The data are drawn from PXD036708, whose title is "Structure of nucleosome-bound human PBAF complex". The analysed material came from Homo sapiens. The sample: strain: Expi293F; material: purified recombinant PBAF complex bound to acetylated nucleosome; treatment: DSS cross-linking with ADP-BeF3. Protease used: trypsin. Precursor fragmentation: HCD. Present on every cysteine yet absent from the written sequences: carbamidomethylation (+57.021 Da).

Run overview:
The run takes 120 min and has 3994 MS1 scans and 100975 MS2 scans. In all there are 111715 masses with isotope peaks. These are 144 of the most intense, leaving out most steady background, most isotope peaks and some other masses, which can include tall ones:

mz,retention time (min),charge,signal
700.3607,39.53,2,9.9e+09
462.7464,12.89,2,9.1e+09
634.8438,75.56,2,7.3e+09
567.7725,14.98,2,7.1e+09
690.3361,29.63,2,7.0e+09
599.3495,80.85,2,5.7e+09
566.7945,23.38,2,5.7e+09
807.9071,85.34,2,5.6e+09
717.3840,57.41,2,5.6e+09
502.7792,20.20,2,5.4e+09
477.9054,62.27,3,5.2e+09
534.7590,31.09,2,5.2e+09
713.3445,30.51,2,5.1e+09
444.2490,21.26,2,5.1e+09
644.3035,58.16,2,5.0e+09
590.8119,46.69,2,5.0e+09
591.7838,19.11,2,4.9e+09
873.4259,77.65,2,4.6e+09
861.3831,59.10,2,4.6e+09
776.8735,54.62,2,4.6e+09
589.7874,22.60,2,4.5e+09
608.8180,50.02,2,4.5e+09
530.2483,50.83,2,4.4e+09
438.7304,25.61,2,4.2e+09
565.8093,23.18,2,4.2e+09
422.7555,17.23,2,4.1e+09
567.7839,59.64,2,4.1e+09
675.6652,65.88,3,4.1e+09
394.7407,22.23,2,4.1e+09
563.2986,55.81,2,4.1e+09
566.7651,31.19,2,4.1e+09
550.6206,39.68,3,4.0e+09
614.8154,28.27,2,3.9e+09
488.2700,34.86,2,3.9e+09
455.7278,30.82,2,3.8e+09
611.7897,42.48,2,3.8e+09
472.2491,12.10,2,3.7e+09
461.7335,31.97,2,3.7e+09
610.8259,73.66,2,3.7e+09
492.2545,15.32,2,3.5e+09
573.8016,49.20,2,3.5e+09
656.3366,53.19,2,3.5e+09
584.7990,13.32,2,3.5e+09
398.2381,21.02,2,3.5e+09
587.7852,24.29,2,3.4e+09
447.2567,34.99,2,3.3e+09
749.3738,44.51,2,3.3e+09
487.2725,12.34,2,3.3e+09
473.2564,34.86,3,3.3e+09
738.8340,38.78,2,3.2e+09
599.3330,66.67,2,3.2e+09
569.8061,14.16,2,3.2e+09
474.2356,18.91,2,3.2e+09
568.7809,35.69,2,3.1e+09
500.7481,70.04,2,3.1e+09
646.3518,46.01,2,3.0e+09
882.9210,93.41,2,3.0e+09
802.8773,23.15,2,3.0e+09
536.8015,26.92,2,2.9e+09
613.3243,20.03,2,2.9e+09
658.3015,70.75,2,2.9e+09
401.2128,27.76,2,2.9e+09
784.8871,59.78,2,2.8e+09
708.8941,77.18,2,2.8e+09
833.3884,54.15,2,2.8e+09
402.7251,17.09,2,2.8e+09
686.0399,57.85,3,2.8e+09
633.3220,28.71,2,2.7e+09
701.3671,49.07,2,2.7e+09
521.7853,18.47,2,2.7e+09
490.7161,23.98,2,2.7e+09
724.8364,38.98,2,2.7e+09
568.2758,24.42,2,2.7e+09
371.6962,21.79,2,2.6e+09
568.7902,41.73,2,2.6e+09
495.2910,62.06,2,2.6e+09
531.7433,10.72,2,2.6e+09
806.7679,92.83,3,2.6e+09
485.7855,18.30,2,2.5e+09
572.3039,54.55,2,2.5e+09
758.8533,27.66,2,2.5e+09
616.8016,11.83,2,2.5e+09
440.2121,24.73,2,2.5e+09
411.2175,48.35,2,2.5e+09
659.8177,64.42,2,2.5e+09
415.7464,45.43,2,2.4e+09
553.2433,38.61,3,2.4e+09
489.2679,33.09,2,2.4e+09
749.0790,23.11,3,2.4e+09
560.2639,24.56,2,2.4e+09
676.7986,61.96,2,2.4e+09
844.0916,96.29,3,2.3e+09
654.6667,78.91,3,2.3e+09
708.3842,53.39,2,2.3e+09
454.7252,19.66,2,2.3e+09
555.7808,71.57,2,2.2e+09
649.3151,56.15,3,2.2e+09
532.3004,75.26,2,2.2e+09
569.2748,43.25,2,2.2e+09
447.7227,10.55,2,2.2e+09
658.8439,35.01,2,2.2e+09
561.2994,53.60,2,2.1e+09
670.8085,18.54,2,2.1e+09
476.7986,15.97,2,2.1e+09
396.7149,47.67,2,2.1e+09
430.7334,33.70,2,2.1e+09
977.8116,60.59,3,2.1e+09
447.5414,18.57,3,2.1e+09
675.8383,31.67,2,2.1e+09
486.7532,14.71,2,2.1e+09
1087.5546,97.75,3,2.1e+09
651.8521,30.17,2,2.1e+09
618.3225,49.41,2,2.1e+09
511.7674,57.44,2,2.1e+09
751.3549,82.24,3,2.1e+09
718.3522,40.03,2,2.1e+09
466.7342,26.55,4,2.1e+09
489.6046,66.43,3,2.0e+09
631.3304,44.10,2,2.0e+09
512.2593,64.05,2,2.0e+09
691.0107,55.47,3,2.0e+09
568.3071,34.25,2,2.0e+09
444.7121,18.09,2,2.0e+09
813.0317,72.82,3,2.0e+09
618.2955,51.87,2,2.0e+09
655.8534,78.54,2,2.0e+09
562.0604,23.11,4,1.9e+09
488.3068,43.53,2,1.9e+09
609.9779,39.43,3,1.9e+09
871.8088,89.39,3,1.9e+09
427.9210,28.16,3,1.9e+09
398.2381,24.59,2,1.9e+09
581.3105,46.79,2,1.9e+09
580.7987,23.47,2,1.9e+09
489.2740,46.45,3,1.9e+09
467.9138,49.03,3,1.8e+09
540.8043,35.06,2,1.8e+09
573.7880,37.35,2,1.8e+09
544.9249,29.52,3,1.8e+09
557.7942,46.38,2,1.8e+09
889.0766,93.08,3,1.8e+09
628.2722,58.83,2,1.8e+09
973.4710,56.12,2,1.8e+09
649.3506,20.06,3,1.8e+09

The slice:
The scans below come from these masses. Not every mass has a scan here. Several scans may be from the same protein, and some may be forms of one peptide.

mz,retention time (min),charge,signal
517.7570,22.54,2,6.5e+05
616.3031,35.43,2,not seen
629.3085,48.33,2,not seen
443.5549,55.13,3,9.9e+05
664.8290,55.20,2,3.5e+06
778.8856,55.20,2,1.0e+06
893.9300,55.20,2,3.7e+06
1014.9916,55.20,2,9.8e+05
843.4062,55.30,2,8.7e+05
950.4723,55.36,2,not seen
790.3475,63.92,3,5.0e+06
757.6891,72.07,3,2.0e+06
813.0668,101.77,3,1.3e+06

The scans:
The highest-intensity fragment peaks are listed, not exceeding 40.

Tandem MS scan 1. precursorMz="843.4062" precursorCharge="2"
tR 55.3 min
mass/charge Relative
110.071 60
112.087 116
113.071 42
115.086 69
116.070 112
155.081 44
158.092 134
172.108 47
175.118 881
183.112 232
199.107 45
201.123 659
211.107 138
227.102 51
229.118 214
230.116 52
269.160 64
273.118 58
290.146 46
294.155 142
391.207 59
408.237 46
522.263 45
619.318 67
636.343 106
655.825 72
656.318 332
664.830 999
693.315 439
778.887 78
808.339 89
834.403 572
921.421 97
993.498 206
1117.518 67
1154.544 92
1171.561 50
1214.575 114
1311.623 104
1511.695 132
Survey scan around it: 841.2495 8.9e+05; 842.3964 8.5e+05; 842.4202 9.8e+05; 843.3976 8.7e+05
What each peak is: 112.09 imm(R-NH3), 155.08 internal-PG, 158.09 y1-NH3, 175.12 y1, 199.11 internal-EP-CO, 201.12 a2, 211.11 b2-H2O, 227.10 internal-EP, 229.12 b2, 273.12 y2-NH3, 290.15 y2, 408.24 internal-PPGR, 636.34 internal-PPGRLD, 655.83 y12-H2O++, 656.32 y12-NH3++, 664.83 y12++, 693.32 y6, 778.89 y14++, 808.34 y7, 834.40 precursor-H2O++, 921.42 y8, 993.50 b9, 1117.52 y10-NH3, 1214.58 y11-NH3, 1311.62 y12-NH3, 1511.70 b14
Peptide call: EVEPPGRLDSSTQDR (prob. 0.99)

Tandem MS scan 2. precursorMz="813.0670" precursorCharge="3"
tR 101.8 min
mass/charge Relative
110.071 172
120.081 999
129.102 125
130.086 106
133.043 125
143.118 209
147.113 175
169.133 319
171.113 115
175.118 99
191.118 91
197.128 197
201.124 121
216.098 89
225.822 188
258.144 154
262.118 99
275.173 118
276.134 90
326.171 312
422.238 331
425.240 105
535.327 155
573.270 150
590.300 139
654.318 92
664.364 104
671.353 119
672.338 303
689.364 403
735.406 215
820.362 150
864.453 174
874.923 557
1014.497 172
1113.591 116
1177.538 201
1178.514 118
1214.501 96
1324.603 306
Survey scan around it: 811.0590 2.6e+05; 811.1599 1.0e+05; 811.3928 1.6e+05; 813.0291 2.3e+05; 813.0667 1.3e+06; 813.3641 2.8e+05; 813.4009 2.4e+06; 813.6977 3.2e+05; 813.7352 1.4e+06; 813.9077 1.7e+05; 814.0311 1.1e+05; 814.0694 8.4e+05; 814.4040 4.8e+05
What each peak is: 120.08 imm(F), 129.10 y1-H2O, 130.09 y1-NH3, 143.12 a2, 147.11 y1, 169.13 internal-VP-CO, 171.11 b2, 197.13 internal-VP, 201.12 internal-VT, 216.10 internal-TN, 258.14 y2-NH3, 262.12 internal-NF, 275.17 y2, 276.13 internal-FQ, 326.17 internal-PVE, 422.24 y3, 425.24 internal-VPVE, 535.33 y4, 573.27 b6-NH3, 590.30 b6, 664.36 y5, 671.35 b7-H2O, 672.34 b7-NH3, 689.36 b7, 735.41 y6, 864.45 y7, 874.92 y15++, 1113.59 b11, 1177.54 y10, 1324.60 y11
Peptide call: AVTNFGVPVEVFD[-18.0106]SEEAEIFQK (prob. 0.40) or AVTNFGVPVEVFDS[-18.0106]EEAEIFQK (prob. 0.25) or AVTNFGVPVEVFDSE[-18.0106]EAEIFQK (prob. 0.20)
These differ only in where the modification sits.

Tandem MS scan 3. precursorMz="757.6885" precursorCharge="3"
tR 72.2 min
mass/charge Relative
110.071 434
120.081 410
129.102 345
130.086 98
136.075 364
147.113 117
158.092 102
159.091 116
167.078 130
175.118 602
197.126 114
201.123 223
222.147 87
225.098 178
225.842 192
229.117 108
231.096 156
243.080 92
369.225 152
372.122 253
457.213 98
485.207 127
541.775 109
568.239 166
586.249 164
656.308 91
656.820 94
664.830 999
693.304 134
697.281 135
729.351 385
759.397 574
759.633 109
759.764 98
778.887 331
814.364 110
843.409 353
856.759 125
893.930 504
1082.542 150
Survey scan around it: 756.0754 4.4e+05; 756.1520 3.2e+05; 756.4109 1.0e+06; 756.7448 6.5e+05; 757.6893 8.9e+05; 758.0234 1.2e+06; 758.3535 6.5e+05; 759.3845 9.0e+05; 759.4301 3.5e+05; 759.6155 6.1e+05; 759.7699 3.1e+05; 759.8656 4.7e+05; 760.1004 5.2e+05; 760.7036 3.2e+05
What each peak is: 158.09 y1-NH3, 175.12 y1, 201.12 internal-EV-CO, 229.12 internal-EV, 231.10 internal-TE, 243.08 b2, 372.12 b3, 457.21 a4, 485.21 b4, 568.24 b5-H2O, 586.25 b5, 664.83 y12++, 697.28 b6-H2O, 729.35 y13++, 778.89 y14++, 814.36 b7, 843.41 y15++, 893.93 y16++
Peptide call: [-18.0106]-EMEITEVEPPGRLDSSTQDR (prob. 0.40)

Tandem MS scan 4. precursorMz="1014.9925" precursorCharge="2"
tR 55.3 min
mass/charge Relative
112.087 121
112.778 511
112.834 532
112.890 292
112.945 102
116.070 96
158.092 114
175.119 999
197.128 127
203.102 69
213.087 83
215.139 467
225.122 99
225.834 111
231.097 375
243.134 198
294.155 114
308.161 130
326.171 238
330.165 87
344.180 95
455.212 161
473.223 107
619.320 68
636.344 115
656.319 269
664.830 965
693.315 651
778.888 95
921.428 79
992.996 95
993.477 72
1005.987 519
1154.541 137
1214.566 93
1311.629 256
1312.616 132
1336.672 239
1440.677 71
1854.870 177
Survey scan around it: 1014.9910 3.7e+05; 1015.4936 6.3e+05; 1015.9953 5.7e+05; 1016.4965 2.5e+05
Compared with scan 1, the neutral mass is about 343.17 Da heavier. Shared peaks include that scan's y1, y6, y8, y12++ and y14++. Shifted by that mass: scan 1's b9 to 1336.67 (b12 here), b14 to 1854.87 (b17 here).
What each peak is: 112.09 imm(R-NH3), 158.09 y1-NH3, 175.12 y1, 203.10 internal-TE-CO, 213.09 internal-TE-H2O, 215.14 a2, 225.12 b2-H2O, 231.10 internal-TE, 243.13 b2, 326.17 b3-H2O, 330.17 internal-TEV, 344.18 b3, 455.21 b4-H2O, 473.22 b4, 636.34 internal-PPGRLD, 656.32 y12-NH3++, 664.83 y12++, 693.32 y6, 778.89 y14++, 921.43 y8, 1005.99 precursor-H2O++, 1214.57 y11-NH3, 1311.63 y12-NH3, 1336.67 b12, 1440.68 y13-NH3, 1854.87 b17
Peptide call: EITEVEPPGRLDSSTQDR (prob. 0.90)

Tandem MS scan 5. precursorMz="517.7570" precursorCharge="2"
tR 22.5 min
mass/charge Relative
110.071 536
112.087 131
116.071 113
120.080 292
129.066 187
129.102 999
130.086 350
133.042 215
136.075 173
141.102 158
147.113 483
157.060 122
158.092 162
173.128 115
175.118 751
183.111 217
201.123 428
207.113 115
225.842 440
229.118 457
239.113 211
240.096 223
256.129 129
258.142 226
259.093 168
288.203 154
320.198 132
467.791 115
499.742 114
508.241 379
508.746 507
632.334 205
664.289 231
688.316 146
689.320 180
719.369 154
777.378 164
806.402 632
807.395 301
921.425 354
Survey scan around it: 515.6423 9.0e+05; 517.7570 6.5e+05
What each peak is: 112.09 imm(R-NH3), 201.12 a2, 229.12 b2, 288.20 y2, 508.75 precursor-H2O++, 632.33 y5, 719.37 y6, 806.40 y7, 921.43 y8
Peptide call: LDSSTQDRL (prob. 0.99)

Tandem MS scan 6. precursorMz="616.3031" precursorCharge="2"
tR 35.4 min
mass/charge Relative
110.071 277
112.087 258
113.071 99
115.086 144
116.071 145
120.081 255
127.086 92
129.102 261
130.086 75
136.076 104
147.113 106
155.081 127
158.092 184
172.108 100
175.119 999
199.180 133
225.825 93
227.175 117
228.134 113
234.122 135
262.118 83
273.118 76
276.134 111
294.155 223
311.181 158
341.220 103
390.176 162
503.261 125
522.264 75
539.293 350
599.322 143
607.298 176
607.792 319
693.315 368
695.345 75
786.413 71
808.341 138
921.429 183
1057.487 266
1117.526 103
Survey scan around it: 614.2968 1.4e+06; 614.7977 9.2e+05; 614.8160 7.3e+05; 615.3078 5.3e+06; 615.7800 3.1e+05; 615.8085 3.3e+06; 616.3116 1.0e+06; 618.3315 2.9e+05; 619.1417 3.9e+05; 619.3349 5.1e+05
Against scan 1, the neutral mass is about 454.21 Da lighter. Recurring here: that scan's y1, y6, y7 and y8. Moved by the same mass: that scan's b9 to 539.29 (b5 here), b14 to 1057.49 (b10 here).
What each peak is: 112.09 imm(R-NH3), 127.09 a2, 155.08 b2, 158.09 y1-NH3, 175.12 y1, 273.12 y2-NH3, 294.16 b3-NH3, 311.18 b3, 522.26 b5-NH3, 539.29 b5, 607.30 precursor-H2O++, 607.79 precursor-NH3++, 693.32 y6, 695.35 b7-H2O, 808.34 y7, 921.43 y8, 1057.49 b10, 1117.53 y10-NH3
Peptide call: PGRLDSSTQDR (prob. 0.99)

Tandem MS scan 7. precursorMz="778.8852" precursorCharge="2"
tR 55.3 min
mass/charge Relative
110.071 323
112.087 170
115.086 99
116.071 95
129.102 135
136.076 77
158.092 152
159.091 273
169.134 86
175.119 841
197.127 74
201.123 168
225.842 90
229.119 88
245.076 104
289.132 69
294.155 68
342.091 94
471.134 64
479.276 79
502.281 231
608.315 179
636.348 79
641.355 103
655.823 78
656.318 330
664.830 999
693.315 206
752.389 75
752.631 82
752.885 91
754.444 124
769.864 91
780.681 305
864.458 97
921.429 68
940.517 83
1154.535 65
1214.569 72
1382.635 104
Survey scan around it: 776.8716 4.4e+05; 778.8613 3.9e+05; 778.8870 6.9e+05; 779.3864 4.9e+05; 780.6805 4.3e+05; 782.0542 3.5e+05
Relative to scan 1, this peptide measures about 129.04 Da lighter. The peaks in common include scan 1's y1, y6, y8 and y12++. Shifted by that mass: that scan's b9 to 864.46 (b8 here).
What each peak is: 112.09 imm(R-NH3), 158.09 y1-NH3, 175.12 y1, 201.12 a2, 229.12 b2, 636.35 b6, 655.82 y12-H2O++, 656.32 y12-NH3++, 664.83 y12++, 693.32 y6, 864.46 b8, 921.43 y8, 1214.57 y11-NH3
Peptide call: VEPPGRLDSSTQDR (prob. 0.80)

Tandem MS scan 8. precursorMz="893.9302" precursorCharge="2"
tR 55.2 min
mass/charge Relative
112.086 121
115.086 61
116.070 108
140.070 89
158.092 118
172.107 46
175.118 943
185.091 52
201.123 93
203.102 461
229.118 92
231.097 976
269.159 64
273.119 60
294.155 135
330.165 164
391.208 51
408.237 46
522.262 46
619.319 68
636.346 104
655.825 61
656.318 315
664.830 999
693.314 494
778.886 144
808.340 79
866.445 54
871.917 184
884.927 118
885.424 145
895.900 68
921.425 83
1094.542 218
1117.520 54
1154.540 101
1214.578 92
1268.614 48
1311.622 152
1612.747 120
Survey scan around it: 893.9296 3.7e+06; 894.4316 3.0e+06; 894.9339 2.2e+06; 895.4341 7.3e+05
Compared with scan 1, the neutral mass is about 101.05 Da heavier. Shared peaks include that scan's y1, y6, y7, y8, y12++ and y14++. Moved by the same mass: scan 1's b2 to 330.17 (b3 here), b9 to 1094.54 (b10 here), b14 to 1612.75 (b15 here).
What each peak is: 112.09 imm(R-NH3), 158.09 y1-NH3, 175.12 y1, 201.12 internal-EV-CO, 203.10 a2, 229.12 internal-EV, 231.10 b2, 273.12 y2-NH3, 330.17 b3, 408.24 internal-PPGR, 636.35 internal-PPGRLD, 655.83 y12-H2O++, 656.32 y12-NH3++, 664.83 y12++, 693.31 y6, 778.89 y14++, 808.34 y7, 884.93 precursor-H2O++, 885.42 precursor-NH3++, 921.43 y8, 1094.54 b10, 1117.52 y10-NH3, 1214.58 y11-NH3, 1268.61 b12, 1311.62 y12-NH3, 1612.75 b15
Peptide call: TEVEPPGRLDSSTQDR (prob. 0.99)

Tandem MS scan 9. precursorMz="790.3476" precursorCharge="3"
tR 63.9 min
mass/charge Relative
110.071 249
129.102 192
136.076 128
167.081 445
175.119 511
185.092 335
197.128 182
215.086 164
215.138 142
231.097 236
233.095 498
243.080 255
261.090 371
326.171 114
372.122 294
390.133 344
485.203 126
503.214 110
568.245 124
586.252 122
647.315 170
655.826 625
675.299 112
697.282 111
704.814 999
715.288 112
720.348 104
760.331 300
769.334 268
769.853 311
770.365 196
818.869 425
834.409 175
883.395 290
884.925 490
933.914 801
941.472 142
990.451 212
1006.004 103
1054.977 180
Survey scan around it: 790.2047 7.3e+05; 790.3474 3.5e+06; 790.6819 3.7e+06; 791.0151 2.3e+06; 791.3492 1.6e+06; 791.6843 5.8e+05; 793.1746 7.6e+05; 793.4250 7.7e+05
What each peak is: 175.12 y1, 197.13 internal-IT-H2O, 215.14 internal-IT, 231.10 internal-TE, 233.10 a2, 243.08 b2-H2O, 261.09 b2, 326.17 internal-VEP, 372.12 b3-H2O, 390.13 b3, 485.20 b4-H2O, 503.21 b4, 586.25 b5-H2O, 655.83 y12-H3PO4++, 675.30 y6-H3PO4, 704.81 y12++, 720.35 y13-H3PO4++, 760.33 y13-H2O++, 769.33 y13++, 818.87 y14++, 834.41 y15-H3PO4++, 883.40 y15++, 884.93 y16-H3PO4++, 933.91 y16++, 941.47 y17-H3PO4++, 990.45 y17++, 1054.98 y18++
Peptide call: EMEITEVEPPGRLDS[+79.9663]STQDR (prob. 0.45) or EMEITEVEPPGRLDSS[+79.9663]TQDR (prob. 0.40)
These differ only in where the modification sits.

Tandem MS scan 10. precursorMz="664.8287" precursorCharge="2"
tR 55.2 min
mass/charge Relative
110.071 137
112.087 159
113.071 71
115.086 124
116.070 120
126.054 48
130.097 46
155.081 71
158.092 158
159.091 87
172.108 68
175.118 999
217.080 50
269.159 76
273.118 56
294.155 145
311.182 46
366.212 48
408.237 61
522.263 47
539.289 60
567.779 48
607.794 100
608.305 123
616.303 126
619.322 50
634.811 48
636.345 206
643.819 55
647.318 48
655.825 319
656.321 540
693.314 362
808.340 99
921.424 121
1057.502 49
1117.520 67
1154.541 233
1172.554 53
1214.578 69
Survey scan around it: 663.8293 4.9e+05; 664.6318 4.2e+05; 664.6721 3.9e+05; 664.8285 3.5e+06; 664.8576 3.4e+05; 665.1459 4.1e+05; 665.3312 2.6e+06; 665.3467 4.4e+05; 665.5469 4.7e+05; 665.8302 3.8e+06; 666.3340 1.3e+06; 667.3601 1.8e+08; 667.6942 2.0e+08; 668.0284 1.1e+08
Against scan 6, this peptide measures about 97.05 Da heavier. Recurring here: scan 6's y1, y6, y7 and y8. Shifted by that mass: that scan's b3 to 408.24 (b4 here), b5 to 636.35 (b6 here), b10 to 1154.54 (b11 here).
What each peak is: 112.09 imm(R-NH3), 155.08 internal-PG, 158.09 y1-NH3, 175.12 y1, 273.12 y2-NH3, 311.18 internal-PGR, 408.24 b4, 539.29 internal-PGRLD, 567.78 y10++, 607.79 y11-NH3++, 616.30 y11++, 619.32 b6-NH3, 636.35 b6, 655.83 precursor-H2O++, 656.32 precursor-NH3++, 693.31 y6, 808.34 y7, 921.42 y8, 1117.52 y10-NH3, 1154.54 b11, 1214.58 y11-NH3
Peptide call: PPGRLDSSTQDR (prob. 0.99)

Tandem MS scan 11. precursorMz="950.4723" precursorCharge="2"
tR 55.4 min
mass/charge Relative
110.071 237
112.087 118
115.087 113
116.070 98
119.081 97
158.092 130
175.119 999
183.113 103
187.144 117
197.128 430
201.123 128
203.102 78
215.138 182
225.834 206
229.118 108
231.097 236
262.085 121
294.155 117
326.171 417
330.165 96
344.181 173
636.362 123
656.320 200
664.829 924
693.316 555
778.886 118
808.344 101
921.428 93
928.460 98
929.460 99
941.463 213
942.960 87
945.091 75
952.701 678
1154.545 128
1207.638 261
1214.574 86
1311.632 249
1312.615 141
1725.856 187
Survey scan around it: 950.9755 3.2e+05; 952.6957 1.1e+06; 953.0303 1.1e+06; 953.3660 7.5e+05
Compared with scan 8, this peptide measures about 113.08 Da heavier. Shared peaks include scan 8's y1, y6, y7, y8, y12++ and y14++. Moved by the same mass: that scan's b2 to 344.18 (b3 here), b10 to 1207.64 (b11 here).
What each peak is: 112.09 imm(R-NH3), 158.09 y1-NH3, 175.12 y1, 187.14 a2, 197.13 b2-H2O, 201.12 internal-EV-CO, 203.10 internal-TE-CO, 215.14 b2, 229.12 internal-EV, 231.10 internal-TE, 326.17 b3-H2O, 330.17 internal-TEV, 344.18 b3, 656.32 y12-NH3++, 664.83 y12++, 693.32 y6, 778.89 y14++, 808.34 y7, 921.43 y8, 941.46 precursor-H2O++, 1207.64 b11, 1214.57 y11-NH3, 1311.63 y12-NH3
Peptide call: ITEVEPPGRLDSSTQDR (prob. 0.90)

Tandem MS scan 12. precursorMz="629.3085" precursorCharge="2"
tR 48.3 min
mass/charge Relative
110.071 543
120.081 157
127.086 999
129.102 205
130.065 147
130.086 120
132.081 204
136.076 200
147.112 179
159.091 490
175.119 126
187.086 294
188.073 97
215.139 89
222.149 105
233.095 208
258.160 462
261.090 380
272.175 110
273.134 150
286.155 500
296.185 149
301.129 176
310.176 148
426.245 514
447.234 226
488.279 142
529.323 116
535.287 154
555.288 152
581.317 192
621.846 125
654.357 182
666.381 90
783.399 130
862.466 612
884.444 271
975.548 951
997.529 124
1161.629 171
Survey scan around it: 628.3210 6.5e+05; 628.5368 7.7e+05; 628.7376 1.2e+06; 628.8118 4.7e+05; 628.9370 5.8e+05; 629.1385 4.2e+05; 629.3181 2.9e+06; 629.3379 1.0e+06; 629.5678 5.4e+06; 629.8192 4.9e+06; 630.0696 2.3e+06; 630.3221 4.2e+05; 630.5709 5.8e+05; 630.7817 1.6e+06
What each peak is: 175.12 y1, 233.10 a2, 261.09 b2, 426.25 y4, 555.29 y5, 654.36 y6, 783.40 y7, 884.44 y8, 997.53 y9
Peptide call: MEITEVEPPGR (prob. 0.99)

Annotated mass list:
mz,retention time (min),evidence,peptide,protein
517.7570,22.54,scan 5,LDSSTQDRL,BRD7
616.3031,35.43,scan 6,PGRLDSSTQDR,BRD7
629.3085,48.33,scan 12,MEITEVEPPGR,BRD7
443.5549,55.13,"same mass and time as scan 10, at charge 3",PPGRLDSSTQDR,BRD7
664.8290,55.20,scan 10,PPGRLDSSTQDR,BRD7
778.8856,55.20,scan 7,VEPPGRLDSSTQDR (uncertain),"BRD7, if the peptide is right"
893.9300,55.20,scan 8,TEVEPPGRLDSSTQDR,BRD7
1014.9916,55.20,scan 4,EITEVEPPGRLDSSTQDR,BRD7
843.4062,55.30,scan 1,EVEPPGRLDSSTQDR,BRD7
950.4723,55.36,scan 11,ITEVEPPGRLDSSTQDR,BRD7
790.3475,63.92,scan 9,EMEITEVEPPGRLDS[+79.9663]STQDR (site uncertain),BRD7
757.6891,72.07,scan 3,[-18.0106]-EMEITEVEPPGRLDSSTQDR (only a guess),"BRD7, if the peptide is right"
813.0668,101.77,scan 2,AVTNFGVPVEVFD[-18.0106]SEEAEIFQK (site uncertain),BRD7

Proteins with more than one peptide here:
- Scans 1, 2, 4, 5, 6, 8, 9, 10, 11 and 12: 10 peptides of Bromodomain-containing protein 7 (BRD7, Q9NPI1). These scans cover residues 498-518 and 523-544 of its 651 residues. Scans 3 and 7 may belong here too.